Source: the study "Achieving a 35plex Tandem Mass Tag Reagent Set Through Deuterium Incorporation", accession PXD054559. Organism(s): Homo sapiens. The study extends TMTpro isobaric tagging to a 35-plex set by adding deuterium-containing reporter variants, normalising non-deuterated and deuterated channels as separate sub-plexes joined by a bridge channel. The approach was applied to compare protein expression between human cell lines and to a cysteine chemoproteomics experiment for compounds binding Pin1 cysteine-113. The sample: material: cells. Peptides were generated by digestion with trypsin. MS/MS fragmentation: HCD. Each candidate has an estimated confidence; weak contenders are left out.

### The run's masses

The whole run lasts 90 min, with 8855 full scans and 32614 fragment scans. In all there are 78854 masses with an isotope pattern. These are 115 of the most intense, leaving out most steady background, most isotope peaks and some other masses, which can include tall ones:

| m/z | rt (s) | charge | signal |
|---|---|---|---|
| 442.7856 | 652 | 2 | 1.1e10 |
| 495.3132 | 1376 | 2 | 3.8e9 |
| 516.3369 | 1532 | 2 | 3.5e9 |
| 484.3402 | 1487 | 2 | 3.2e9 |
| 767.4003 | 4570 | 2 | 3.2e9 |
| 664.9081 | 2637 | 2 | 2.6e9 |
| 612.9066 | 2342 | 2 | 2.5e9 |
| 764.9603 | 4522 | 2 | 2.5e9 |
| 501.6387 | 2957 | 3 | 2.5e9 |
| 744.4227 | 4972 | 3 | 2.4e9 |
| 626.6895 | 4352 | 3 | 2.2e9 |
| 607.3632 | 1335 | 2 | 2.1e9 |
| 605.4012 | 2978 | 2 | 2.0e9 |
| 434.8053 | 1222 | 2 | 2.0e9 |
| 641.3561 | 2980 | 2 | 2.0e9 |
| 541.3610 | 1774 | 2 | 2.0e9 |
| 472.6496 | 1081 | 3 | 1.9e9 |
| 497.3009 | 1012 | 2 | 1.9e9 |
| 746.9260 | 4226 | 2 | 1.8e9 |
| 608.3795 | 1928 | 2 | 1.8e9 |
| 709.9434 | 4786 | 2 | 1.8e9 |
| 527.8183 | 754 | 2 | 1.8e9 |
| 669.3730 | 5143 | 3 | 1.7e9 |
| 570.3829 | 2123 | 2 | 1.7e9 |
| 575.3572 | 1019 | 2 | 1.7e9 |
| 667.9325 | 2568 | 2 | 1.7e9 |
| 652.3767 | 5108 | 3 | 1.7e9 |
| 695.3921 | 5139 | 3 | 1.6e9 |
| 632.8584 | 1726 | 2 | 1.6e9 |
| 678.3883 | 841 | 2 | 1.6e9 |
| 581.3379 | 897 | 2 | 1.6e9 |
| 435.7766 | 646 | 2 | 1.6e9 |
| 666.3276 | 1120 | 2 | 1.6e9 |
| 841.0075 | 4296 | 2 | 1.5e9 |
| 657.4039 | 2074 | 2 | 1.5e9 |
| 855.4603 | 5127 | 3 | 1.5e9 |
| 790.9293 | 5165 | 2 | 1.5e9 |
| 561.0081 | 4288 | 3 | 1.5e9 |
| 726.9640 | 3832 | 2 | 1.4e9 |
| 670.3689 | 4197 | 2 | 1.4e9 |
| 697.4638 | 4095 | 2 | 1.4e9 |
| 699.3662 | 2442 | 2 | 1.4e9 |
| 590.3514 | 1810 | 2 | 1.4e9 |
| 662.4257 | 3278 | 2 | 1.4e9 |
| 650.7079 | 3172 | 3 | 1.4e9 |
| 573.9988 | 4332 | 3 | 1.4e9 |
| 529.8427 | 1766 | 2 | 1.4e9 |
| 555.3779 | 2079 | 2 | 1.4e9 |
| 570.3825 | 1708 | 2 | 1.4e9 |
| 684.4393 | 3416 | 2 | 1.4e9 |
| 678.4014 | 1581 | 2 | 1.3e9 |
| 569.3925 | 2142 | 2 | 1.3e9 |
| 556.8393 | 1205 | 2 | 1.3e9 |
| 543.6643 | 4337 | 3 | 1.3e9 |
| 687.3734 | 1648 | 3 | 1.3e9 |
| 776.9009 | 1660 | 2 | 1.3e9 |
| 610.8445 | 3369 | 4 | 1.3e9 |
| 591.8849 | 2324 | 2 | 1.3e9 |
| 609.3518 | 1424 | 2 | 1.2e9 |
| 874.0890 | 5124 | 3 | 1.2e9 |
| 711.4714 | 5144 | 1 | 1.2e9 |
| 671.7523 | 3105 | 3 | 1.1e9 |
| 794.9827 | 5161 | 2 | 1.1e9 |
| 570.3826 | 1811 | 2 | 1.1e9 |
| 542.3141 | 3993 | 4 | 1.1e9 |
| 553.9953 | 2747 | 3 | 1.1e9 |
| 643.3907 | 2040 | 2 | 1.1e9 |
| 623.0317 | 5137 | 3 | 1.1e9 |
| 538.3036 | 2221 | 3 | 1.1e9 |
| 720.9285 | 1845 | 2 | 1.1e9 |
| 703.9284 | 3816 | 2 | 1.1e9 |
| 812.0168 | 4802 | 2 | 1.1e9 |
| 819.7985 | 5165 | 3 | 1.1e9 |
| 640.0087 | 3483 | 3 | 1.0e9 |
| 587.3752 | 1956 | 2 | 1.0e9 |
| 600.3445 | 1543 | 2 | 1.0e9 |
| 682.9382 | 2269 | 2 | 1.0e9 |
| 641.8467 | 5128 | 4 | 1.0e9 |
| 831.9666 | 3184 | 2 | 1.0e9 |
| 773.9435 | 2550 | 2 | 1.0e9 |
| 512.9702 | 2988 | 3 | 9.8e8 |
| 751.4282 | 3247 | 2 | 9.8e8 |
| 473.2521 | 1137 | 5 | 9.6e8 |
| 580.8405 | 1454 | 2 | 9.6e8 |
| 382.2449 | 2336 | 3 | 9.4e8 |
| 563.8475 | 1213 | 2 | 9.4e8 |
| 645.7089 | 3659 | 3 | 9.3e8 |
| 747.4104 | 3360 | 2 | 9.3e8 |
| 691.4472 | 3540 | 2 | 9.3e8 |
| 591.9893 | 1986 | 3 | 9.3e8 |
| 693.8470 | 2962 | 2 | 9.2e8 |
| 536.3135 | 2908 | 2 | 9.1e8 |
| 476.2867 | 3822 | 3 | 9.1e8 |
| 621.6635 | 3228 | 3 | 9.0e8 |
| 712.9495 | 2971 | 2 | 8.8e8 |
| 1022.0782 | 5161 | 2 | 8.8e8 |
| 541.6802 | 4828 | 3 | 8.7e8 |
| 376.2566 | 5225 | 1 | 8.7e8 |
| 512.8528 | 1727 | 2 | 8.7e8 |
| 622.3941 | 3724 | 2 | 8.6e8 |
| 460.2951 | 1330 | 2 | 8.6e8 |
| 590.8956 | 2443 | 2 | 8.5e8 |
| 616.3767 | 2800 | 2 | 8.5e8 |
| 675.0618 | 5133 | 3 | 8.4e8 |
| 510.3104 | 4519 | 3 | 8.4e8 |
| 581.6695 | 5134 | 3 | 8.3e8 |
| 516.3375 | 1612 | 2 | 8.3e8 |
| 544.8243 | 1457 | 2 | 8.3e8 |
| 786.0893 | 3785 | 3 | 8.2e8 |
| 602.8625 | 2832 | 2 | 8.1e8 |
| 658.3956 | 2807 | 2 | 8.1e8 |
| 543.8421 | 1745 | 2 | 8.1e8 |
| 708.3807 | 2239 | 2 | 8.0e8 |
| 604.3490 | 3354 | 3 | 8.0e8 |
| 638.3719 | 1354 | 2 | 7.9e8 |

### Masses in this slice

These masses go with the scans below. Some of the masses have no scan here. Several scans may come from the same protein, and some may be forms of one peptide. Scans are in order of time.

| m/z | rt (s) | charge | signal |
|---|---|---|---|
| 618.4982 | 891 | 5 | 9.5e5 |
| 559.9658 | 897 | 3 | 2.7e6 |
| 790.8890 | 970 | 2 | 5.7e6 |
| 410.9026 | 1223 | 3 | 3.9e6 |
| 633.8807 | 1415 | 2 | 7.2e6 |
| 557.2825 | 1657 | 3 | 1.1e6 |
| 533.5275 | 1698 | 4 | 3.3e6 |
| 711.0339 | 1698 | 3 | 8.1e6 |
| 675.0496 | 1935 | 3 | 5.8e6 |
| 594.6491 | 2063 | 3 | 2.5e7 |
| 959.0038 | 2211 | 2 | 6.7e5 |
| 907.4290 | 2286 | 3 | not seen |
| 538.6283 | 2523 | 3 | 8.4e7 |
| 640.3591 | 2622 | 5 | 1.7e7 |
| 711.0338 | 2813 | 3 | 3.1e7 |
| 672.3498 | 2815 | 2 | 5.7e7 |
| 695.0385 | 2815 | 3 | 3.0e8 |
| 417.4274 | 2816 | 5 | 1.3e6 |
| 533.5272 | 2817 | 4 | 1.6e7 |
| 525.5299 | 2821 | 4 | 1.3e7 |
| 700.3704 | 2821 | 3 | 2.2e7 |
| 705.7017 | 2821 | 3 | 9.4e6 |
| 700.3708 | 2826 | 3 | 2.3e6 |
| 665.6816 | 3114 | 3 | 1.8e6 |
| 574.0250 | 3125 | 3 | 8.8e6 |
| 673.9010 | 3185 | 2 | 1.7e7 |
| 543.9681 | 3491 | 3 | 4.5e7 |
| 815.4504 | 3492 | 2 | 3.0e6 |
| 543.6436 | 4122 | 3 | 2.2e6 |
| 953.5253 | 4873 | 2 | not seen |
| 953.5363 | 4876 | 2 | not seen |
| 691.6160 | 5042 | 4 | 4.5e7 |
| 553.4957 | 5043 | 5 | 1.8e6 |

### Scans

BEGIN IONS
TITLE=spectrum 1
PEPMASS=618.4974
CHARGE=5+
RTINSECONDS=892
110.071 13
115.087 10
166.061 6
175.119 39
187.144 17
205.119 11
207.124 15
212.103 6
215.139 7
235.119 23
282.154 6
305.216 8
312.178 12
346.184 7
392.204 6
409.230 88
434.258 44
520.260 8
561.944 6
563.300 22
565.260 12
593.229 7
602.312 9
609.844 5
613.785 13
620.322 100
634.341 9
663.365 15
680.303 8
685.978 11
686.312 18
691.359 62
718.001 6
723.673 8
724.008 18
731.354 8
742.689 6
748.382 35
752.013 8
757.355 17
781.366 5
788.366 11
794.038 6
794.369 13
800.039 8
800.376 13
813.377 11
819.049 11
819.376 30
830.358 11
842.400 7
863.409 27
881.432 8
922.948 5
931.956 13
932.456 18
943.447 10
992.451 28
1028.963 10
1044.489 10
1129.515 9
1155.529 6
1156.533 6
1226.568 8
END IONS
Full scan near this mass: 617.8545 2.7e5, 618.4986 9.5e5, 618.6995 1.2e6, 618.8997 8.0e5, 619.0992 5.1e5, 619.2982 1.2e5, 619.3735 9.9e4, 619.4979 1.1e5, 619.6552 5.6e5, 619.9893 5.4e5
Suggested sequence: [+304.2071]-EEGAQTLEEDRAQTPHEDGGPQPHR [0.99]
Fragment assignments: {"y1": 175.12, "y2": 312.18, "y3": 409.23, "y3²⁺": 205.12, "y5": 634.34, "y6²⁺": 346.18, "y7": 748.38, "y8": 863.41, "y9": 992.45, "y10": 1129.52, "y10²⁺": 565.26, "y11": 1226.57, "y11²⁺": 613.79, "y18³⁺": 685.98, "y19³⁺": 723.67, "y20³⁺": 757.36, "b1": 434.26, "b2": 563.30, "b3": 620.32, "b4": 691.36, "b13²⁺": 881.43, "b14²⁺": 931.96, "b17³⁺": 742.69, "b19³⁺": 800.04, "b20³⁺": 819.05, "y3-NH3": 392.20, "y4-NH3": 520.26, "y7-NH3": 731.35, "b3-H2O": 602.31, "b14-H2O²⁺": 922.95, "a4": 663.37, "int. TL-CO": 187.14, "int. PH-CO": 207.12, "int. GGP": 212.10, "int. TL": 215.14, "int. PH": 235.12, "int. PHEDGG": 593.23, "imm H": 110.07, "tag ion": 305.22, "y18³⁺ iso1": 686.31, "y19³⁺ iso1": 724.01, "b19³⁺ iso1": 800.38, "b14²⁺ iso1": 932.46}

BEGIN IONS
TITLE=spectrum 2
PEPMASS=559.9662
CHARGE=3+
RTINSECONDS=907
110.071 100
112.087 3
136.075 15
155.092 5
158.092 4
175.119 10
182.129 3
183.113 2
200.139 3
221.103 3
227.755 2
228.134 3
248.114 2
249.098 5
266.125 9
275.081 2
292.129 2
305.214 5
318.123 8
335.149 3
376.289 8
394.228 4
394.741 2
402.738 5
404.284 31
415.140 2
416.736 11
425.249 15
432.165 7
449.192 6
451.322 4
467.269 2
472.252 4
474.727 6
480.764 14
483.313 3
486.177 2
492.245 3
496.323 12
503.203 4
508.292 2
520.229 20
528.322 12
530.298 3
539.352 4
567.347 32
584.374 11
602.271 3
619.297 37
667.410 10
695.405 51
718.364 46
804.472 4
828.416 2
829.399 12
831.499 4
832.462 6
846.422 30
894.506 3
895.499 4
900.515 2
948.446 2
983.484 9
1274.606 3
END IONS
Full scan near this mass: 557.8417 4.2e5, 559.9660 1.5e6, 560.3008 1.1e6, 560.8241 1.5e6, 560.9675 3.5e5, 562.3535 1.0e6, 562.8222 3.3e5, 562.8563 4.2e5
Suggested sequence: [+304.2071]-VYQHQVVANC[+57.0215]R [0.99]
Fragment assignments: {"y1": 175.12, "y2": 335.15, "y3": 449.19, "y4": 520.23, "y5": 619.30, "y6": 718.36, "y7": 846.42, "y8": 983.48, "y8²⁺": 492.25, "y10": 1274.61, "b1": 404.28, "b2": 567.35, "b3": 695.41, "b4": 832.46, "b4²⁺": 416.74, "b5²⁺": 480.76, "b6²⁺": 530.30, "y1-NH3": 158.09, "y2-NH3": 318.12, "y3-NH3": 432.17, "y4-NH3": 503.20, "y5-NH3": 602.27, "y7-NH3": 829.40, "b5-NH3²⁺": 472.25, "a1": 376.29, "a2": 539.35, "a3": 667.41, "a4": 804.47, "int. QV-CO": 200.14, "int. QV": 228.13, "int. QH": 266.13, "int. NC[+57.0215]": 275.08, "int. YQ": 292.13, "imm H": 110.07, "imm R-NH3": 112.09, "imm Y": 136.08, "tag ion": 305.21}

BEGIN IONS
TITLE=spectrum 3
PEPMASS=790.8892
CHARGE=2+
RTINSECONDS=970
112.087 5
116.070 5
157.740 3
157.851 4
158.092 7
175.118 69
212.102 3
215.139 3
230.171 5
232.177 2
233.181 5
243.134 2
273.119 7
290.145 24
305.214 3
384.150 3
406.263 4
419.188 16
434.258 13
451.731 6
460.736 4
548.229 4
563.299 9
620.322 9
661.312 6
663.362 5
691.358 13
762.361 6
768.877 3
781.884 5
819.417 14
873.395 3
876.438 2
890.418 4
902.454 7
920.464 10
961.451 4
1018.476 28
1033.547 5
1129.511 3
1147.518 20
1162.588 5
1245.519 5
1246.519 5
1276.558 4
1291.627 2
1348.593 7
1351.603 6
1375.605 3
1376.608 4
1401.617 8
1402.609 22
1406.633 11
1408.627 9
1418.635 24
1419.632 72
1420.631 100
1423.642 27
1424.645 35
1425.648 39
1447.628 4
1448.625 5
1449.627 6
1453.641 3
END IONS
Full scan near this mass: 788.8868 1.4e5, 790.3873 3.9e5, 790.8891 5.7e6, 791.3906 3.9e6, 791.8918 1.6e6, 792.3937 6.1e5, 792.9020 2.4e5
Against scan 1, the neutral mass is about 1507.69 Da lighter. The peaks in common include that scan's b1, b2, b3, b4 and y1.
Suggested sequence: [+304.2071]-EEGAQTLEEDR [0.99]
Fragment assignments: {"y1": 175.12, "y2": 290.15, "y3": 419.19, "y4": 548.23, "y5": 661.31, "y6": 762.36, "y7": 890.42, "y8": 961.45, "y9": 1018.48, "y10": 1147.52, "b1": 434.26, "b2": 563.30, "b3": 620.32, "b4": 691.36, "b5": 819.42, "b6": 920.46, "b7": 1033.55, "b8": 1162.59, "b9": 1291.63, "y1-NH3": 158.09, "y2-NH3": 273.12, "y7-NH3": 873.40, "y10-H2O": 1129.51, "b6-H2O": 902.45, "a1": 406.26, "a4": 663.36, "parent-H2O²⁺": 781.88, "int. TL": 215.14, "int. LE": 243.13, "imm R-NH3": 112.09, "tag ion": 305.21}

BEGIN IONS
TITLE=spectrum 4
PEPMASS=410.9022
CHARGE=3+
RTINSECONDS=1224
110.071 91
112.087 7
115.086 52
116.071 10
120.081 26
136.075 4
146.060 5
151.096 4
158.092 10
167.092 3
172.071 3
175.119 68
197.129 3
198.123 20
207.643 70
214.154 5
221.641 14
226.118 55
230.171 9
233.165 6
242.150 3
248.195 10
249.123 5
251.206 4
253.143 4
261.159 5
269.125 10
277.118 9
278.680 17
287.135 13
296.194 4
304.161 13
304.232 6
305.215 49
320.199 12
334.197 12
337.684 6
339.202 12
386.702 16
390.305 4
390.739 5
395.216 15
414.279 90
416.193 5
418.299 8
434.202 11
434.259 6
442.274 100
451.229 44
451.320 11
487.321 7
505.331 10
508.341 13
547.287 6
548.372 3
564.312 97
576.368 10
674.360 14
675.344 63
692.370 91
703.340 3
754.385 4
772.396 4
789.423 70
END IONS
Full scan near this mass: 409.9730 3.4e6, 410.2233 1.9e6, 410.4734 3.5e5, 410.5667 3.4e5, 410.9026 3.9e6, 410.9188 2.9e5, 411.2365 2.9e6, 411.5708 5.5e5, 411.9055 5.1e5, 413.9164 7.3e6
Suggested sequence: [+304.2071]-HPQLFER [0.99]
Fragment assignments: {"y1": 175.12, "y2": 304.16, "y3": 451.23, "y3²⁺": 226.12, "y4": 564.31, "y5": 692.37, "y6": 789.42, "y6²⁺": 395.22, "b1": 442.27, "b1²⁺": 221.64, "b3²⁺": 334.20, "b4²⁺": 390.74, "y1-NH3": 158.09, "y2-NH3": 287.14, "y3-NH3": 434.20, "y4-NH3": 547.29, "y5-H2O": 674.36, "y5-NH3": 675.34, "y5-H2O²⁺": 337.68, "y6-NH3": 772.40, "y6-NH3²⁺": 386.70, "b2-H2O²⁺": 261.16, "a1": 414.28, "int. QL-CO": 214.15, "int. QL": 242.15, "int. FE-CO": 249.12, "int. FE": 277.12, "int. PQL": 339.20, "imm H": 110.07, "imm R-NH3": 112.09, "imm F": 120.08, "tag ion": 305.22}

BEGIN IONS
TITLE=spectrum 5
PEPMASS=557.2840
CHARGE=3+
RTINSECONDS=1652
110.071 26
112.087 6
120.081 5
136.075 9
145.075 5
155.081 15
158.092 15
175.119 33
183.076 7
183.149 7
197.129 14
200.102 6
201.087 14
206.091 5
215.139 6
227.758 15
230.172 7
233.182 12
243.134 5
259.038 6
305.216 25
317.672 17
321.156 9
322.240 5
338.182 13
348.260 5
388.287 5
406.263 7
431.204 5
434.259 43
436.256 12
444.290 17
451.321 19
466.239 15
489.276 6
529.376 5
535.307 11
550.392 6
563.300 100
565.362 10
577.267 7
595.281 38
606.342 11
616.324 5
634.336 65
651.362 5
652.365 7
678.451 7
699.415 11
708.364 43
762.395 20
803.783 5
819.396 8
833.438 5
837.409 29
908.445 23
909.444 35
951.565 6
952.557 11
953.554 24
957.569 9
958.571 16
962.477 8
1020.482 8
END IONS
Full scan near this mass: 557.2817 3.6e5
Suggested sequence: [+304.2071]-EEAQAEIEQYR [0.99]
Fragment assignments: {"y1": 175.12, "y2": 338.18, "y3": 466.24, "y4": 595.28, "y5": 708.36, "y6": 837.41, "y7": 908.45, "b1": 434.26, "b2": 563.30, "b3": 634.34, "b4": 762.40, "b5": 833.44, "b6": 962.48, "y1-NH3": 158.09, "y2-NH3": 321.16, "y4-H2O": 577.27, "y6-H2O": 819.40, "b3-H2O": 616.32, "a1": 406.26, "a2": 535.31, "a3": 606.34, "int. EA-H2O": 183.08, "int. AQ": 200.10, "int. EA": 201.09, "int. EI-CO": 215.14, "int. EI": 243.13, "imm R-NH3": 112.09, "imm Y": 136.08, "tag ion": 305.22}

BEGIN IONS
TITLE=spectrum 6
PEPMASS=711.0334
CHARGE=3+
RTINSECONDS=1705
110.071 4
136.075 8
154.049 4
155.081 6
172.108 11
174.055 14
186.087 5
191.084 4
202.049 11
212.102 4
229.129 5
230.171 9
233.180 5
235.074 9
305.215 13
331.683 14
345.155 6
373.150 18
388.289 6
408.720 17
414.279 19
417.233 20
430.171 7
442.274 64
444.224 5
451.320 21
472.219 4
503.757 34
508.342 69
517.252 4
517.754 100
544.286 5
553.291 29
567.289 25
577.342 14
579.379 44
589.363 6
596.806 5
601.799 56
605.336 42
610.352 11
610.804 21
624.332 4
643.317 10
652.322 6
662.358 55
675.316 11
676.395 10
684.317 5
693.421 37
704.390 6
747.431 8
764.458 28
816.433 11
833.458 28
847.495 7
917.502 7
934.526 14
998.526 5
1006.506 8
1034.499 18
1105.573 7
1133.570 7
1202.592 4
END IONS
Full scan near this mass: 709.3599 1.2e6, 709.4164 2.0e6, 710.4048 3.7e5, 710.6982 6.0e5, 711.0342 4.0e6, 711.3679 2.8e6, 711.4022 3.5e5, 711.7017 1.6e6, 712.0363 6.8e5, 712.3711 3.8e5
Suggested sequence: [+304.2071]-HYGPGW[+31.9898]VSM[+15.9949]ANAGK[+304.2071] [0.90]
Fragment assignments: {"y1": 451.32, "y2": 508.34, "y3": 579.38, "y4": 693.42, "y5": 764.46, "y7": 998.53, "b1": 442.27, "b2": 605.34, "b3": 662.36, "b3²⁺": 331.68, "b5": 816.43, "b5²⁺": 408.72, "b6": 1034.50, "b6²⁺": 517.75, "b7": 1133.57, "b7²⁺": 567.29, "b8²⁺": 610.80, "b9²⁺": 684.32, "y4-NH3": 676.40, "y5-NH3": 747.43, "y6-CH4SO": 847.50, "y7-CH4SO": 934.53, "b8-H2O": 1202.59, "b8-H2O²⁺": 601.80, "b9-H2O²⁺": 675.32, "a1": 414.28, "a2": 577.34, "a6": 1006.51, "a7": 1105.57, "int. GP": 155.08, "int. AN": 186.09, "int. GPG": 212.10, "int. SM[+15.9949]": 235.07, "int. PGW[+31.9898]": 373.15, "int. GPGW[+31.9898]": 430.17, "int. PGW[+31.9898]V": 472.22, "imm H": 110.07, "imm Y": 136.08, "tag ion": 305.22}

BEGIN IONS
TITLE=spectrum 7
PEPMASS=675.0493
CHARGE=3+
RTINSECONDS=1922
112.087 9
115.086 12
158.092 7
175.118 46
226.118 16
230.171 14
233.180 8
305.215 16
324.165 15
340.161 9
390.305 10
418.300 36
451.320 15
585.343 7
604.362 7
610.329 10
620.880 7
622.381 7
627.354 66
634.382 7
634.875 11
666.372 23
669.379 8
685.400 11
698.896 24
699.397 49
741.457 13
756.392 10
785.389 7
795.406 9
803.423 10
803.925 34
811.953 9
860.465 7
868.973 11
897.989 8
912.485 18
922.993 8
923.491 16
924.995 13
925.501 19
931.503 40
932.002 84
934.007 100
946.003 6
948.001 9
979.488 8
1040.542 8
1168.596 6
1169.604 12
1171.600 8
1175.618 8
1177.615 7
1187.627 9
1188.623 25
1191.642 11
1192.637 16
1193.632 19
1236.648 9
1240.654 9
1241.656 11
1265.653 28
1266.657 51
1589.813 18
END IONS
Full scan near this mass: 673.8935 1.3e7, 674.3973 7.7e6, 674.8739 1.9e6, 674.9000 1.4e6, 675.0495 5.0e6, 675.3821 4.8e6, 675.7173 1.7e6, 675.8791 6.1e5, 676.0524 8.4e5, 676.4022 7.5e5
Suggested sequence: [+304.2071]-LPSRPGAQGVEPQNLR [0.99]
Fragment assignments: {"y1": 175.12, "y5": 627.35, "y6": 756.39, "y8": 912.49, "y9": 1040.54, "y11": 1168.60, "y12": 1265.65, "y15²⁺": 803.42, "b1": 418.30, "b11²⁺": 698.90, "y1-NH3": 158.09, "y5-NH3": 610.33, "b4-NH3": 741.46, "a1": 390.31, "parent-NH3³⁺": 669.38, "int. PGA": 226.12, "int. PQN": 340.16, "imm R-NH3": 112.09, "tag ion": 305.22}

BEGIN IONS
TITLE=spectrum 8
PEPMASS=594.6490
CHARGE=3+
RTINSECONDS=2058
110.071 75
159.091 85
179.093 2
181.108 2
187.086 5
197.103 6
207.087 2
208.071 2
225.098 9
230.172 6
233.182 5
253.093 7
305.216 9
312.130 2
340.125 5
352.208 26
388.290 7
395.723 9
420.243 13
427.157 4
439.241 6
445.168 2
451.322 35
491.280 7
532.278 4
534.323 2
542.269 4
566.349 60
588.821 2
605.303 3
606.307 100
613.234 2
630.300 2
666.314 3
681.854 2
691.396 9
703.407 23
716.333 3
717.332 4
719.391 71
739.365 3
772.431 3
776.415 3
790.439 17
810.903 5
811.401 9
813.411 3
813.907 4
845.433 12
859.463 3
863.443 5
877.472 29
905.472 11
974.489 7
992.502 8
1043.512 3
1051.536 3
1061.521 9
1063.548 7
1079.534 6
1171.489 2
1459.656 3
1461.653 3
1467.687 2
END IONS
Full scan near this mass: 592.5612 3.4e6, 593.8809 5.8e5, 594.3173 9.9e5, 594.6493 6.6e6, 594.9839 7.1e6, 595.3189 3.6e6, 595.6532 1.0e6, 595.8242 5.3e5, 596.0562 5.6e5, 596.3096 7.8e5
Suggested sequence: [+304.2071]-DADLWSSHDK[+304.2071] [0.99]
Fragment assignments: {"y1": 451.32, "y2": 566.35, "y3": 703.41, "y3²⁺": 352.21, "y4": 790.44, "y4²⁺": 395.72, "y5": 877.47, "y5²⁺": 439.24, "y6": 1063.55, "y6²⁺": 532.28, "y7²⁺": 588.82, "y9²⁺": 681.85, "b1": 420.24, "b2": 491.28, "b3": 606.31, "b4": 719.39, "b5": 905.47, "b6": 992.50, "b7": 1079.53, "b9²⁺": 666.31, "y4-H2O": 772.43, "y5-H2O": 859.46, "b6-H2O": 974.49, "b7-H2O": 1061.52, "a4": 691.40, "a7": 1051.54, "int. SH-CO": 197.10, "int. SH-H2O": 207.09, "int. SH": 225.10, "int. HD": 253.09, "int. SSH": 312.13, "int. SHD": 340.13, "int. SSHD": 427.16, "imm H": 110.07, "imm W": 159.09, "tag ion": 305.22}

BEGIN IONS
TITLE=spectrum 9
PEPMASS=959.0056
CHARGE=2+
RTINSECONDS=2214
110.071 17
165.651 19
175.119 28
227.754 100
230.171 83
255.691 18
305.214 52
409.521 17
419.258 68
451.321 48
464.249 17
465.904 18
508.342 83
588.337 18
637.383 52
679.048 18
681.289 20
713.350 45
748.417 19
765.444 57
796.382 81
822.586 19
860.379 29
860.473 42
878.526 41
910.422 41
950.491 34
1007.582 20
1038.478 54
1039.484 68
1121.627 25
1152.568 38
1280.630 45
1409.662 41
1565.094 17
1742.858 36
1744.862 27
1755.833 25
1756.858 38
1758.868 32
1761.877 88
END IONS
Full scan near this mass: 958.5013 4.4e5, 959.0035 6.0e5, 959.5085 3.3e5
Suggested sequence: none found

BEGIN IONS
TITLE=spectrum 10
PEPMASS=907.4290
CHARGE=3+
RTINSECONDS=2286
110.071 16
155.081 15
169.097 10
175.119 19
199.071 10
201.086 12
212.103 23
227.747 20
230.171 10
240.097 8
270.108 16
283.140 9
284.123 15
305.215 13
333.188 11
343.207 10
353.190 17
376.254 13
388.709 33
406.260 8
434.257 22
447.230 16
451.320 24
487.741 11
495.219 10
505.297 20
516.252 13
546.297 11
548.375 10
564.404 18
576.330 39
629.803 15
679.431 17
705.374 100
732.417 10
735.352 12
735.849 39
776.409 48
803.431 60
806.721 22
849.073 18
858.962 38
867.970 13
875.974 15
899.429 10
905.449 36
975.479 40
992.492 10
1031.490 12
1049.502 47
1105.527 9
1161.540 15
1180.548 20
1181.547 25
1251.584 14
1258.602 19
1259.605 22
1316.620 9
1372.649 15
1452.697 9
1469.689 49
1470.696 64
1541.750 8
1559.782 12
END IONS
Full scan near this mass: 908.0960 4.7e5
Suggested sequence: [+304.2071]-EAAEAESGMAPGGPGEGDGSLVNASR [0.99]
Fragment assignments: {"y1": 175.12, "y3": 333.19, "y4": 447.23, "y5": 546.30, "y8": 803.43, "y10": 975.48, "y12": 1161.54, "y13": 1258.60, "y13²⁺": 629.80, "y15": 1372.65, "y16": 1469.69, "y16²⁺": 735.35, "b1": 434.26, "b2": 505.30, "b3": 576.33, "b4": 705.37, "b5": 776.41, "b6": 905.45, "b7": 992.49, "b8": 1049.50, "b9": 1180.55, "b10": 1251.58, "b8-H2O": 1031.49, "a1": 406.26, "int. PG": 155.08, "int. AP": 169.10, "int. AE": 201.09, "int. PGG": 212.10, "int. APGG": 283.14, "int. PGE": 284.12, "int. PGGPGE": 495.22, "tag ion": 305.22, "b9 iso1": 1181.55, "y13 iso1": 1259.61, "y16 iso1": 1470.70}

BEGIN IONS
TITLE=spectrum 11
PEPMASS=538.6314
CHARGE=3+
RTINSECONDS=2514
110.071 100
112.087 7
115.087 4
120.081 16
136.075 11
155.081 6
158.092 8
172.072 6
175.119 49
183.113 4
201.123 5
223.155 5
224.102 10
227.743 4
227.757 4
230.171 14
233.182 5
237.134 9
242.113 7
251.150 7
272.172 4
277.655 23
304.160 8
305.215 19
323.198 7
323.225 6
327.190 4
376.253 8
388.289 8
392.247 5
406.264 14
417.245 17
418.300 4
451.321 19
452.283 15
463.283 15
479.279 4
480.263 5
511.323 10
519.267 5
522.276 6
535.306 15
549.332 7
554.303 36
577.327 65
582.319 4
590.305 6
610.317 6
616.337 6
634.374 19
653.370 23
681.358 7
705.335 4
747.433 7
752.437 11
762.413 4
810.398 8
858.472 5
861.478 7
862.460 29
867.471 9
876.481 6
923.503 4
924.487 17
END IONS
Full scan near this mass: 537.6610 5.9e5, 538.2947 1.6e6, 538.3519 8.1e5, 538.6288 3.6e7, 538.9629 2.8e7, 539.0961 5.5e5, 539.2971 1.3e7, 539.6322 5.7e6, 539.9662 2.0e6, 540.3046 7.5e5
Suggested sequence: [+304.2071]-TGNLGN[+0.9840]VVHIER [0.90]
Fragment assignments: {"y1": 175.12, "y2": 304.16, "y3": 417.25, "y4": 554.30, "y4²⁺": 277.66, "y5": 653.37, "y5²⁺": 327.19, "y6": 752.44, "y7": 867.47, "y8": 924.49, "b1": 406.26, "b2": 463.28, "b3": 577.33, "b5": 747.43, "b6": 862.46, "y1-NH3": 158.09, "a3": 549.33, "int. GN": 172.07, "int. HI-CO": 223.16, "int. VH": 237.13, "int. HI": 251.15, "imm H": 110.07, "imm R-NH3": 112.09, "tag ion": 305.22}

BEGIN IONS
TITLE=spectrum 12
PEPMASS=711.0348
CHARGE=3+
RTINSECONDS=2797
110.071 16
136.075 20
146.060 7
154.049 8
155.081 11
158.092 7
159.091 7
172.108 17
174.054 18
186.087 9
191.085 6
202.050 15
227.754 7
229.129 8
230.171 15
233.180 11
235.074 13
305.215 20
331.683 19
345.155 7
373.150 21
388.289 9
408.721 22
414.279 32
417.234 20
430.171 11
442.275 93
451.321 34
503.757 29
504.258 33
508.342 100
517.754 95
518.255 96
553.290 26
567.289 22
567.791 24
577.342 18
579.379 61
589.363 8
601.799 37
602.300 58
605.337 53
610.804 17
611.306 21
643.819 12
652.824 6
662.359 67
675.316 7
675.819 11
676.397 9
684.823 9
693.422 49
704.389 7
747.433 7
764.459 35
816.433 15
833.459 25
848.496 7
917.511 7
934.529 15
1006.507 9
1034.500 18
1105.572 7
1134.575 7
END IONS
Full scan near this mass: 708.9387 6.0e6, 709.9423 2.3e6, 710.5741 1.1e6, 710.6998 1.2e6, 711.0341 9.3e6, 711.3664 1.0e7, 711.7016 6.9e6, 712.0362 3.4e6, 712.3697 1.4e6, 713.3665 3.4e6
The same precursor as scan 6, but 18 min later. Recurring here: that scan's b6²⁺, b7²⁺, b8²⁺, y1, y2, y3, y4 and y5.
Suggested sequence: [+304.2071]-HYGPGW[+31.9898]VSM[+15.9949]ANAGK[+304.2071] [0.90]
Fragment assignments: {"y1": 451.32, "y2": 508.34, "y3": 579.38, "y4": 693.42, "y5": 764.46, "b1": 442.28, "b2": 605.34, "b3": 662.36, "b3²⁺": 331.68, "b5": 816.43, "b5²⁺": 408.72, "b6": 1034.50, "b6²⁺": 517.75, "b7²⁺": 567.29, "b8²⁺": 610.80, "y4-NH3": 676.40, "y5-NH3": 747.43, "y7-CH4SO": 934.53, "b8-H2O²⁺": 601.80, "b9-H2O²⁺": 675.32, "a1": 414.28, "a2": 577.34, "a6": 1006.51, "int. GP": 155.08, "int. AN-CO": 158.09, "int. AN": 186.09, "int. SM[+15.9949]": 235.07, "int. PGW[+31.9898]": 373.15, "int. GPGW[+31.9898]": 430.17, "imm H": 110.07, "imm Y": 136.08, "imm W": 159.09, "tag ion": 305.22, "b6²⁺ iso1": 518.26, "b7²⁺ iso1": 567.79, "b8²⁺ iso1": 611.31, "b9-H2O²⁺ iso1": 675.82}

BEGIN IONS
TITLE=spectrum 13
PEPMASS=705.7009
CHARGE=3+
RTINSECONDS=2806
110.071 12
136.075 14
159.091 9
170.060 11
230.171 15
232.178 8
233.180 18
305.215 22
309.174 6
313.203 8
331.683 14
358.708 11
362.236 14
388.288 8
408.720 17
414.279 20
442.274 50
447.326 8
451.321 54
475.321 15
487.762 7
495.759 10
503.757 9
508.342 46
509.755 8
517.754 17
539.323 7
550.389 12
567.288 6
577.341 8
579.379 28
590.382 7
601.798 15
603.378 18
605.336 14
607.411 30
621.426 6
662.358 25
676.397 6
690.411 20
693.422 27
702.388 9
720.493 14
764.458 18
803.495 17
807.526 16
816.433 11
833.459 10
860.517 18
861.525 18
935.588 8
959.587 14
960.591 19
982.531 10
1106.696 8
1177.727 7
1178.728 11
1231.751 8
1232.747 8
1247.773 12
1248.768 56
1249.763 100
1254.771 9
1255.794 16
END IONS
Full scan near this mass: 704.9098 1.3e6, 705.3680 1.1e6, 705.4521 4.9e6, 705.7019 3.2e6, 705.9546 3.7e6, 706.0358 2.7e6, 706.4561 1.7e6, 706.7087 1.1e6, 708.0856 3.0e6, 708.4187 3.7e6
Relative to scan 6, this peptide measures about 16.00 Da lighter. Shared peaks include that scan's b5²⁺, b6²⁺, b7²⁺, y1, y2, y3, y4 and y5. Moved by the same mass: that scan's y7 to 982.53.
Suggested sequence: [+304.2071]-HYGPGW[+31.9898]VSMANAGK[+304.2071] [0.90]
Fragment assignments: {"y1": 451.32, "y2": 508.34, "y3": 579.38, "y4": 693.42, "y5": 764.46, "y7": 982.53, "b1": 442.27, "b2": 605.34, "b3": 662.36, "b3²⁺": 331.68, "b5": 816.43, "b5²⁺": 408.72, "b6²⁺": 517.75, "b7²⁺": 567.29, "y4-NH3": 676.40, "b8-H2O²⁺": 601.80, "a1": 414.28, "a2": 577.34, "imm H": 110.07, "imm Y": 136.08, "imm W": 159.09, "tag ion": 305.22}

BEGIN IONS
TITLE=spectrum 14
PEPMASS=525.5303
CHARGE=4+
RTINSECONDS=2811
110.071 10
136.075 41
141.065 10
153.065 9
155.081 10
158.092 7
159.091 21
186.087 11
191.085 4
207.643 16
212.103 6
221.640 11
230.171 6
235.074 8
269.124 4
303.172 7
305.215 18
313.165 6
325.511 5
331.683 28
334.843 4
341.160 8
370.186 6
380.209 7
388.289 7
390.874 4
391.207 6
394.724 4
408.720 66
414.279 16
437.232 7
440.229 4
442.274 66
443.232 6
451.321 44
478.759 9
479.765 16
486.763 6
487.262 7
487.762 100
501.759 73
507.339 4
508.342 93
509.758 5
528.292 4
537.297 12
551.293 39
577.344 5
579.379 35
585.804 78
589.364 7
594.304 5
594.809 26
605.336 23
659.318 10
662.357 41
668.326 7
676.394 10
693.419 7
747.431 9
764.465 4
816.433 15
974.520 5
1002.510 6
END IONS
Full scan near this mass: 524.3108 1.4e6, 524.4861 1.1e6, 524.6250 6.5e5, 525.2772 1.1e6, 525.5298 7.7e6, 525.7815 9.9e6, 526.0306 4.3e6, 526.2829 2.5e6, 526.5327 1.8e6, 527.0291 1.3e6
Compared with scan 6, this peptide measures about 31.99 Da lighter. The peaks in common include that scan's b3²⁺, b5, b5²⁺, y1, y2, y3, y4 and y5. Shifted by that mass, divided by the ion's charge: scan 6's b6 to 1002.51, b6²⁺ to 501.76, b7²⁺ to 551.29, b8²⁺ to 594.81, b9²⁺ to 668.33.
Suggested sequence: [+304.2071]-HYGPGWVSM[+15.9949]ANAGK[+304.2071] [0.99]
Fragment assignments: {"y1": 451.32, "y2": 508.34, "y3": 579.38, "y4": 693.42, "y5": 764.47, "b1": 442.27, "b1²⁺": 221.64, "b2": 605.34, "b2²⁺": 303.17, "b3": 662.36, "b3²⁺": 331.68, "b4²⁺": 380.21, "b5": 816.43, "b5²⁺": 408.72, "b6": 1002.51, "b6²⁺": 501.76, "b7²⁺": 551.29, "b8²⁺": 594.81, "b9²⁺": 668.33, "y4-NH3": 676.39, "y5-NH3": 747.43, "b8-H2O²⁺": 585.80, "b9-H2O²⁺": 659.32, "a1": 414.28, "a2": 577.34, "a6": 974.52, "int. GP": 155.08, "int. AN-CO": 158.09, "int. AN": 186.09, "int. GPG": 212.10, "int. SM[+15.9949]": 235.07, "int. PGW": 341.16, "int. PGWV": 440.23, "imm H": 110.07, "imm Y": 136.08, "imm W": 159.09, "tag ion": 305.22}

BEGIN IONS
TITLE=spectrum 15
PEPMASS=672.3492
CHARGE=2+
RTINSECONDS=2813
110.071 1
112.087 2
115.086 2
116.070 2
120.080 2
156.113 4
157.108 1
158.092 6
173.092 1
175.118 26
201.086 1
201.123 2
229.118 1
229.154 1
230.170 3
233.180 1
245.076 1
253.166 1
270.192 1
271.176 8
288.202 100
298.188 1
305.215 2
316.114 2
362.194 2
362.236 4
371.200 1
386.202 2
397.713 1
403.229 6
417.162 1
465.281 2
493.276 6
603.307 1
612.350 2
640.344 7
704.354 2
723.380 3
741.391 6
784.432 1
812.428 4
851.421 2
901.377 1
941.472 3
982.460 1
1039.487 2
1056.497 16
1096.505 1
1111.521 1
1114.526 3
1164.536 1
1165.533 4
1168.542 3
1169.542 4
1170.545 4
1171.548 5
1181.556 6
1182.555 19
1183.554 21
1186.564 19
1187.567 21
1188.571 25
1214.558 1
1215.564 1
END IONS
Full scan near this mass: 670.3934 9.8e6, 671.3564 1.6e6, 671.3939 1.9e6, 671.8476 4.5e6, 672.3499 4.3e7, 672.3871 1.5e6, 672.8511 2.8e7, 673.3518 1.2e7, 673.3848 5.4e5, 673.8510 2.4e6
Suggested sequence: [+304.2071]-GMFTAEDLR [0.99]
Fragment assignments: {"y1": 175.12, "y2": 288.20, "y3": 403.23, "y5": 603.31, "y6": 704.35, "y7": 851.42, "y8": 982.46, "b1": 362.24, "b2": 493.28, "b3": 640.34, "b4": 741.39, "b5": 812.43, "b6": 941.47, "b7": 1056.50, "y1-H2O": 157.11, "y1-NH3": 158.09, "y2-H2O": 270.19, "y2-NH3": 271.18, "y3-NH3": 386.20, "b4-H2O": 723.38, "a2": 465.28, "a3": 612.35, "a5": 784.43, "int. TA": 173.09, "int. AE": 201.09, "int. DL-CO": 201.12, "int. DL": 229.12, "int. ED": 245.08, "int. AED": 316.11, "int. TAED": 417.16, "imm R-NH3": 112.09, "imm F": 120.08, "tag ion": 305.22}

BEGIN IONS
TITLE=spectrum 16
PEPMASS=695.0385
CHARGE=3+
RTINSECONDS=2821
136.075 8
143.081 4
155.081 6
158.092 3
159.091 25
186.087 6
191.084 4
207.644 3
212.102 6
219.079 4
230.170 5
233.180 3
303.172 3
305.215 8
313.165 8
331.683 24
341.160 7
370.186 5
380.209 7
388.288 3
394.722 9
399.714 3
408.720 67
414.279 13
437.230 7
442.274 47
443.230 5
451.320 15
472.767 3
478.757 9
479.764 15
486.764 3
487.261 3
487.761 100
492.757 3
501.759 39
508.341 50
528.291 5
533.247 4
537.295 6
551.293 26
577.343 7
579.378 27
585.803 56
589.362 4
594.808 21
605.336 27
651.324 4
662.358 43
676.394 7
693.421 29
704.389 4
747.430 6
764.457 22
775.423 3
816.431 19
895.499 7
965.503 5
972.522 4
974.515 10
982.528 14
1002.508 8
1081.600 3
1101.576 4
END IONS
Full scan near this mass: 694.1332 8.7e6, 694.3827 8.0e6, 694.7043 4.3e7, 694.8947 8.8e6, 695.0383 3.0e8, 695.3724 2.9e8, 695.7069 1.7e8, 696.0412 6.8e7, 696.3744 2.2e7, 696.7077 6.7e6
Compared with scan 14, this peptide measures about 16.00 Da lighter. The peaks in common include that scan's b6²⁺, b7²⁺, b8²⁺, y1, y2, y3, y4 and y5.
Suggested sequence: [+304.2071]-HYGPGWVSMANAGK[+304.2071] [0.99]
Fragment assignments: {"y1": 451.32, "y2": 508.34, "y3": 579.38, "y4": 693.42, "y5": 764.46, "y6": 895.50, "y7": 982.53, "y8": 1081.60, "b1": 442.27, "b2": 605.34, "b2²⁺": 303.17, "b3": 662.36, "b3²⁺": 331.68, "b4²⁺": 380.21, "b5": 816.43, "b5²⁺": 408.72, "b6": 1002.51, "b6²⁺": 501.76, "b7": 1101.58, "b7²⁺": 551.29, "b8²⁺": 594.81, "y4-NH3": 676.39, "y5-NH3": 747.43, "y7-NH3": 965.50, "b5-H2O²⁺": 399.71, "b6-H2O²⁺": 492.76, "b8-H2O²⁺": 585.80, "b9-H2O²⁺": 651.32, "a1": 414.28, "a2": 577.34, "a6": 974.52, "int. GP": 155.08, "int. AN-CO": 158.09, "int. AN": 186.09, "int. SM-CO": 191.08, "int. GPG": 212.10, "int. SM": 219.08, "int. PGW": 341.16, "imm Y": 136.08, "imm W": 159.09, "tag ion": 305.22}

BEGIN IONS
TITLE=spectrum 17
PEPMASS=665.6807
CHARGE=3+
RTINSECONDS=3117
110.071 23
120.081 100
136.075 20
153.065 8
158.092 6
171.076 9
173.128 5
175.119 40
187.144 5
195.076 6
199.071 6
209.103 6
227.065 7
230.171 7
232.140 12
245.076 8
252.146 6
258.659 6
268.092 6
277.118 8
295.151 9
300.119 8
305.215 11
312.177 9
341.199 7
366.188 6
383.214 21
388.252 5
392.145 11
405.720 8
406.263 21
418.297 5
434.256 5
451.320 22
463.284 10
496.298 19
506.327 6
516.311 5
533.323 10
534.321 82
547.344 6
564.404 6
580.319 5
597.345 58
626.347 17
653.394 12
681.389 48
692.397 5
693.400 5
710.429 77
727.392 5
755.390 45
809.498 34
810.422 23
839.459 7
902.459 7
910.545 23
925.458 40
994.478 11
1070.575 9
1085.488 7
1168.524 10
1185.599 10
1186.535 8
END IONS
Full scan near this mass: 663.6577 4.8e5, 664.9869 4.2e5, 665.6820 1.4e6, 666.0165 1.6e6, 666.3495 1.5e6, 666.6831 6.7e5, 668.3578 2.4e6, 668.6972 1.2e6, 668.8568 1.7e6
Suggested sequence: [+304.2071]-TQFEDC[+57.0215]TVLTIAHR [0.99]
Fragment assignments: {"y1": 175.12, "y2": 312.18, "y3": 383.21, "y4": 496.30, "y5": 597.35, "y6": 710.43, "y7": 809.50, "y8": 910.55, "y9": 1070.58, "y10": 1185.60, "b1": 406.26, "b2": 534.32, "b3": 681.39, "b4": 810.42, "b5": 925.46, "b6": 1085.49, "b7": 1186.54, "y1-NH3": 158.09, "y2-NH3": 295.15, "y3-NH3": 366.19, "y5-NH3": 580.32, "y6-NH3": 693.40, "b2-H2O": 516.31, "b7-H2O": 1168.52, "a2": 506.33, "a3": 653.39, "int. AH": 209.10, "int. ED-H2O": 227.07, "int. ED": 245.08, "int. FE": 277.12, "int. FED": 392.15, "imm H": 110.07, "imm F": 120.08, "tag ion": 305.22}

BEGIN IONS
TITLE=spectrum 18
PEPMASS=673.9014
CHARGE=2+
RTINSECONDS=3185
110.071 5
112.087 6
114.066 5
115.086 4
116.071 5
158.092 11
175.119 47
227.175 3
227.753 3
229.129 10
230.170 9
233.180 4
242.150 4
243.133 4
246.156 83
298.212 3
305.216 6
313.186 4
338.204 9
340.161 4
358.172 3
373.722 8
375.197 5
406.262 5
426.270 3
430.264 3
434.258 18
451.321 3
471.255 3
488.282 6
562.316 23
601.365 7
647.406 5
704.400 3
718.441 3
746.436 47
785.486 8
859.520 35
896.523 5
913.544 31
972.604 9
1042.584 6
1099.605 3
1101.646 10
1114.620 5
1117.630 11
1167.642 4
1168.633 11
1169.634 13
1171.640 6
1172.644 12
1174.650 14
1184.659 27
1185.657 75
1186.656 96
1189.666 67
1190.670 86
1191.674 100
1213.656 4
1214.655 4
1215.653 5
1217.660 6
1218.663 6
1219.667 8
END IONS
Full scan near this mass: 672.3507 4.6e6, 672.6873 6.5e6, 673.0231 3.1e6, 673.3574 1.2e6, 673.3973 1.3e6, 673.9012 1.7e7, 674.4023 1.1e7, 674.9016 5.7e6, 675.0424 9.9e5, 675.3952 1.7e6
Suggested sequence: [+304.2071]-EQLALLEAR [0.99]
Fragment assignments: {"y1": 175.12, "y2": 246.16, "y3": 375.20, "y4": 488.28, "y5": 601.37, "y7": 785.49, "y8": 913.54, "b1": 434.26, "b2": 562.32, "b4": 746.44, "b5": 859.52, "b6": 972.60, "b7": 1101.65, "y1-NH3": 158.09, "y2-NH3": 229.13, "y3-NH3": 358.17, "y4-NH3": 471.26, "y8-NH3": 896.52, "a1": 406.26, "a3": 647.41, "a4": 718.44, "int. LAL": 298.21, "int. QLA": 313.19, "int. QLAL": 426.27, "imm R-NH3": 112.09, "tag ion": 305.22}

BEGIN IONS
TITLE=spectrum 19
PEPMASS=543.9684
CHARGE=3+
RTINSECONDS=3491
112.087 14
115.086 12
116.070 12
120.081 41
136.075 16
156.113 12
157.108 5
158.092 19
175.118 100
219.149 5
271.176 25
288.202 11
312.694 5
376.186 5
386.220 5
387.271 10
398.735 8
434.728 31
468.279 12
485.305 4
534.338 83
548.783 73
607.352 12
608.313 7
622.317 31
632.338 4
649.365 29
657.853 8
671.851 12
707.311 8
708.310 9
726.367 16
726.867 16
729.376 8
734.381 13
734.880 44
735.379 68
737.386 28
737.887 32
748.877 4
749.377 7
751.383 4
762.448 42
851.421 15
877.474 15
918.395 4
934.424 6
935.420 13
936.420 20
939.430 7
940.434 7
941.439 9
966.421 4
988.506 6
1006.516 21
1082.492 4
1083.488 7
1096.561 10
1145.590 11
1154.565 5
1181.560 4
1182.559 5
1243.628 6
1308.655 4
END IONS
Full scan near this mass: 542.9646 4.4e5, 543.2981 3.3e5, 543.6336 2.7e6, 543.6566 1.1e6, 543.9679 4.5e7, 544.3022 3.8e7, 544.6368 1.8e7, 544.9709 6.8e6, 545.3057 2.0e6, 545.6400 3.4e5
Suggested sequence: [+304.2071]-YREDLDFVLR [0.99]
Fragment assignments: {"y1": 175.12, "y2": 288.20, "y3": 387.27, "y4": 534.34, "y5": 649.37, "y6": 762.45, "y7": 877.47, "y8": 1006.52, "b1": 468.28, "b2²⁺": 312.69, "b4²⁺": 434.73, "b6": 1096.56, "b6²⁺": 548.78, "b7": 1243.63, "b7²⁺": 622.32, "b8²⁺": 671.85, "y1-H2O": 157.11, "y1-NH3": 158.09, "y2-NH3": 271.18, "y5-NH3": 632.34, "y8-H2O": 988.51, "y9-NH3": 1145.59, "b2-NH3": 607.35, "b4-NH3": 851.42, "int. LDF": 376.19, "imm R-NH3": 112.09, "imm F": 120.08, "imm Y": 136.08}

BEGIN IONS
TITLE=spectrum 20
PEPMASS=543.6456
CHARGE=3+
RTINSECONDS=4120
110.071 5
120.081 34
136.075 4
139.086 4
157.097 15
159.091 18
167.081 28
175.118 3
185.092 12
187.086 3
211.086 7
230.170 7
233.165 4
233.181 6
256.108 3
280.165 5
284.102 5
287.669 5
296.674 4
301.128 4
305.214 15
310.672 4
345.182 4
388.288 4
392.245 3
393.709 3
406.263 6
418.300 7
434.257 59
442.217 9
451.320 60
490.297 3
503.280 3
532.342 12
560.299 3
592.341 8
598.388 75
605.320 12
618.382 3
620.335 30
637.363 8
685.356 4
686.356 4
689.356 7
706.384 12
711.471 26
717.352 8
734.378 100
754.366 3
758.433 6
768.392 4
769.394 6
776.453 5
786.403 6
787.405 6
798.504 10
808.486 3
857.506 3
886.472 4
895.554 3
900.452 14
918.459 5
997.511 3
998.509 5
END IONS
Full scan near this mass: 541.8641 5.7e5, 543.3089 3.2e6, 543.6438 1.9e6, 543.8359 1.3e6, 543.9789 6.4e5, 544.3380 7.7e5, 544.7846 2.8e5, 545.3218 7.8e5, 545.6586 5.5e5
Suggested sequence: [+304.2071]-EWNPSLFK[+304.2071] [0.99]
Fragment assignments: {"y1": 451.32, "y2": 598.39, "y3": 711.47, "y4": 798.50, "y5": 895.55, "b1": 434.26, "b2": 620.34, "b3": 734.38, "b5": 918.46, "b3-NH3": 717.35, "b5-H2O": 900.45, "a1": 406.26, "a2": 592.34, "a3": 706.38, "int. PS-CO": 157.10, "int. PS-H2O": 167.08, "int. PS": 185.09, "int. WN": 301.13, "imm F": 120.08, "imm W": 159.09, "tag ion": 305.21}

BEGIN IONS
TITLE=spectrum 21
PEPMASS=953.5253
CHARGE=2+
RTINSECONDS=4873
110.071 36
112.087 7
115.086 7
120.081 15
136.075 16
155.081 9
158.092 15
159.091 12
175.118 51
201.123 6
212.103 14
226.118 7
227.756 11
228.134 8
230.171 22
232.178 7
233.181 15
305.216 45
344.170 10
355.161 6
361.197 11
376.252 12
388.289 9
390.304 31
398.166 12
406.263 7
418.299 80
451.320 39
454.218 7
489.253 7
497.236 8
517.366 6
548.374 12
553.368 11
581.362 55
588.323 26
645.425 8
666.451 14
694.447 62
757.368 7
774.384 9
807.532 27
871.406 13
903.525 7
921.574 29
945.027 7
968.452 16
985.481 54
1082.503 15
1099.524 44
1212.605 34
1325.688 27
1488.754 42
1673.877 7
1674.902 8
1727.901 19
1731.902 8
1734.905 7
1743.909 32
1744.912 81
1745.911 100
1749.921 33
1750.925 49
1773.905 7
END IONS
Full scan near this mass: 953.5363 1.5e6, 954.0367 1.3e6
Suggested sequence: [+304.2071]-LYLINPNGEVQWR [0.99]
Fragment assignments: {"y1": 175.12, "y2": 361.20, "y3": 489.25, "y4": 588.32, "y6": 774.38, "y8": 985.48, "y9": 1099.52, "y10": 1212.61, "y11": 1325.69, "y12": 1488.75, "b1": 418.30, "b2": 581.36, "b3": 694.45, "b4": 807.53, "b5": 921.57, "y1-NH3": 158.09, "y2-NH3": 344.17, "y6-NH3": 757.37, "y7-NH3": 871.41, "y8-NH3": 968.45, "y9-NH3": 1082.50, "a1": 390.30, "a2": 553.37, "a3": 666.45, "parent-NH3²⁺": 945.03, "int. NP": 212.10, "int. IN": 228.13, "int. PNGE": 398.17, "int. PNGEV": 497.24, "imm R-NH3": 112.09, "imm Y": 136.08, "imm W": 159.09, "tag ion": 305.22}

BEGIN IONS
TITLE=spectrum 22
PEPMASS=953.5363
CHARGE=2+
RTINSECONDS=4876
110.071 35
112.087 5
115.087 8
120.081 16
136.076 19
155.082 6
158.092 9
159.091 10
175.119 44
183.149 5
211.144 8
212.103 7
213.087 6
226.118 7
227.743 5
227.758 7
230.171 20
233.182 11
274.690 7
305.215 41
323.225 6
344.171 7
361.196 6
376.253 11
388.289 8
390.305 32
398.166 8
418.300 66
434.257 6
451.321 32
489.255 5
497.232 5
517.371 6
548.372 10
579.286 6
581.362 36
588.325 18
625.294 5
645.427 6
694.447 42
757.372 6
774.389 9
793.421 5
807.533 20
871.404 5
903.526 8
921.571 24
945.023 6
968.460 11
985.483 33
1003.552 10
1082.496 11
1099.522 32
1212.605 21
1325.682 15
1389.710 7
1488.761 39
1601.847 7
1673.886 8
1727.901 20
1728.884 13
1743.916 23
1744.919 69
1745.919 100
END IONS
The same precursor as scan 21 and at about the same time. Shared peaks include scan 21's y3, y4, y6, y8, y9, y10, y11 and y12.
Suggested sequence: [+304.2071]-LYLINPNGEVQWR [0.90]
Fragment assignments: {"y1": 175.12, "y2": 361.20, "y3": 489.26, "y4": 588.33, "y6": 774.39, "y8": 985.48, "y9": 1099.52, "y10": 1212.61, "y11": 1325.68, "y12": 1488.76, "b1": 418.30, "b2": 581.36, "b3": 694.45, "b4": 807.53, "b5": 921.57, "y1-NH3": 158.09, "y2-NH3": 344.17, "y6-NH3": 757.37, "y7-NH3": 871.40, "y8-NH3": 968.46, "y9-NH3": 1082.50, "a1": 390.31, "parent-NH3²⁺": 945.02, "int. NP": 212.10, "int. PNGE": 398.17, "int. PNGEV": 497.23, "int. PNGEVQ": 625.29, "imm R-NH3": 112.09, "imm Y": 136.08, "imm W": 159.09, "tag ion": 305.22}

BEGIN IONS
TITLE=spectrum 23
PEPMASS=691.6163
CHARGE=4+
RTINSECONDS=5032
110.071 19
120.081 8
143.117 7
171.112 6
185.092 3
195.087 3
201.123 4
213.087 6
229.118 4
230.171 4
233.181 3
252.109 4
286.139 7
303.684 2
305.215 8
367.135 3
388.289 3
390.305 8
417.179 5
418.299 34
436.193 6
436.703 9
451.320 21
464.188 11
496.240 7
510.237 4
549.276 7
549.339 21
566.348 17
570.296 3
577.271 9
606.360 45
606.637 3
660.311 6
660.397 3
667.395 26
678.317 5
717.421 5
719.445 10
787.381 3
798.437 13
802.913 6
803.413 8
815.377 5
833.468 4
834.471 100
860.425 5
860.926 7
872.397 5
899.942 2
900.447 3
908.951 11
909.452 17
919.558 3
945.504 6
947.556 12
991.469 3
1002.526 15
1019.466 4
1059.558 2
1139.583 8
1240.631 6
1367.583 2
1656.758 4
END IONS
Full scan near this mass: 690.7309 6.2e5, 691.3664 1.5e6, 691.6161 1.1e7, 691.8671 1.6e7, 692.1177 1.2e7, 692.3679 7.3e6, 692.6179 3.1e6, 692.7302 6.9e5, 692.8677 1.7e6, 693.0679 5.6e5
Suggested sequence: [+304.2071]-IMGLDLPDGGHLTHGFMTDK[+304.2071] [0.99]
Fragment assignments: {"y1": 451.32, "y2": 566.35, "y3": 667.40, "y4": 798.44, "y5": 945.50, "y6": 1002.53, "y7": 1139.58, "y7²⁺": 570.30, "y8": 1240.63, "y12²⁺": 802.91, "y13²⁺": 860.43, "y14²⁺": 908.95, "b1": 418.30, "b2": 549.34, "b3": 606.36, "b4": 719.45, "b5": 834.47, "b6": 947.56, "y14-H2O²⁺": 899.94, "y14-NH3²⁺": 900.45, "a1": 390.31, "a6": 919.56, "int. GL-CO": 143.12, "int. GL": 171.11, "int. PD-CO": 185.09, "int. GH": 195.09, "int. LD-CO": 201.12, "int. PD": 213.09, "int. LD": 229.12, "int. GGH": 252.11, "int. GLD": 286.14, "int. DGGH": 367.14, "int. MGLD": 417.18, "int. PDGGH": 464.19, "int. PDGGHL": 577.27, "imm H": 110.07, "imm F": 120.08, "tag ion": 305.22, "y12²⁺ iso1": 803.41, "y13²⁺ iso1": 860.93, "y14²⁺ iso1": 909.45}

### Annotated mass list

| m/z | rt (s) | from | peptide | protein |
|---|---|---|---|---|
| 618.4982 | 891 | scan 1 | [+304.2071]-EEGAQTLEEDRAQTPHEDGGPQPHR | TRIM56 |
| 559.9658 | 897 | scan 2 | [+304.2071]-VYQHQVVANC[+57.0215]R | SHMT1 |
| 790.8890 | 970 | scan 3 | [+304.2071]-EEGAQTLEEDR | TRIM56 |
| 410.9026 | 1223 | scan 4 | [+304.2071]-HPQLFER | CHD9 |
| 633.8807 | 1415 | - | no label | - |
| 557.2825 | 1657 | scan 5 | [+304.2071]-EEAQAEIEQYR | ATP6V1G1 |
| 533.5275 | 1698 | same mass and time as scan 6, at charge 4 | [+304.2071]-HYGPGW[+31.9898]VSM[+15.9949]ANAGK[+304.2071] | PPIB |
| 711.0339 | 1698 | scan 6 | [+304.2071]-HYGPGW[+31.9898]VSM[+15.9949]ANAGK[+304.2071] | PPIB |
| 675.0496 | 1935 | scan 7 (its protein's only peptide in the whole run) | [+304.2071]-LPSRPGAQGVEPQNLR | GATAD2B (rests on one peptide) |
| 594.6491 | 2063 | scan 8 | [+304.2071]-DADLWSSHDK[+304.2071] | SHMT1 |
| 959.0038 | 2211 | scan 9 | no label | - |
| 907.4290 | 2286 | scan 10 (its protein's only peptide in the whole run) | [+304.2071]-EAAEAESGMAPGGPGEGDGSLVNASR | DHX30 (rests on one peptide) |
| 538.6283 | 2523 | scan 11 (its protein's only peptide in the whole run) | [+304.2071]-TGNLGN[+0.9840]VVHIER | RPL22L1 (rests on one peptide) |
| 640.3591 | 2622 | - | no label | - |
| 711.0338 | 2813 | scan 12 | [+304.2071]-HYGPGW[+31.9898]VSM[+15.9949]ANAGK[+304.2071] | PPIB |
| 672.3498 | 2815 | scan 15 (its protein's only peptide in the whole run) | [+304.2071]-GMFTAEDLR | ATP6V1F (rests on one peptide) |
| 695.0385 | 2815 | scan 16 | [+304.2071]-HYGPGWVSMANAGK[+304.2071] | PPIB |
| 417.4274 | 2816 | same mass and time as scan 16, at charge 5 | [+304.2071]-HYGPGWVSMANAGK[+304.2071] | PPIB |
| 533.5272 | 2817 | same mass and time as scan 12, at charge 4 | [+304.2071]-HYGPGW[+31.9898]VSM[+15.9949]ANAGK[+304.2071] | PPIB |
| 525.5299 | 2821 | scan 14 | [+304.2071]-HYGPGWVSM[+15.9949]ANAGK[+304.2071] | PPIB |
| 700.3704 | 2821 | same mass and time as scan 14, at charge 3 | [+304.2071]-HYGPGWVSM[+15.9949]ANAGK[+304.2071] | PPIB |
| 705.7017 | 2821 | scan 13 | [+304.2071]-HYGPGW[+31.9898]VSMANAGK[+304.2071] | PPIB |
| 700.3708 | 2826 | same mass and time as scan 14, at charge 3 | [+304.2071]-HYGPGWVSM[+15.9949]ANAGK[+304.2071] | PPIB |
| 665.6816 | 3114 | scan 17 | [+304.2071]-TQFEDC[+57.0215]TVLTIAHR | ABCC1 |
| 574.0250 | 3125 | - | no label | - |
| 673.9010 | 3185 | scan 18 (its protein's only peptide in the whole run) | [+304.2071]-EQLALLEAR | CC2D1B (rests on one peptide) |
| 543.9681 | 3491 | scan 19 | [+304.2071]-YREDLDFVLR | ABCC1 |
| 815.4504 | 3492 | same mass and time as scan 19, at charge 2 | [+304.2071]-YREDLDFVLR | ABCC1 |
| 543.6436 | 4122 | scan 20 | [+304.2071]-EWNPSLFK[+304.2071] | ABCC1 |
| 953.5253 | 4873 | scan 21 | [+304.2071]-LYLINPNGEVQWR | TRIM56 |
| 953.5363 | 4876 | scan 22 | [+304.2071]-LYLINPNGEVQWR | TRIM56 |
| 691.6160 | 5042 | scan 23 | [+304.2071]-IMGLDLPDGGHLTHGFMTDK[+304.2071] | SHMT1 |
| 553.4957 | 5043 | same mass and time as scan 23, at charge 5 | [+304.2071]-IMGLDLPDGGHLTHGFMTDK[+304.2071] | SHMT1 |

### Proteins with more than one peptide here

- Scans 1, 3, 21 and 22: 3 peptides of E3 ubiquitin-protein ligase TRIM56 (TRIM56, Q9BRZ2). These scans cover residues 429-453 and 570-582 of its 755 residues.
- Scans 2, 8 and 23: 3 peptides of Serine hydroxymethyltransferase, cytosolic (SHMT1, P34896). These scans cover residues 11-20, 138-157 and 326-336 of its 483 residues.
- Scans 17, 19 and 20: 3 peptides of Multidrug resistance-associated protein 1 (ABCC1, P33527). These scans cover residues 308-315, 1302-1311 and 1474-1487 of its 1531 residues.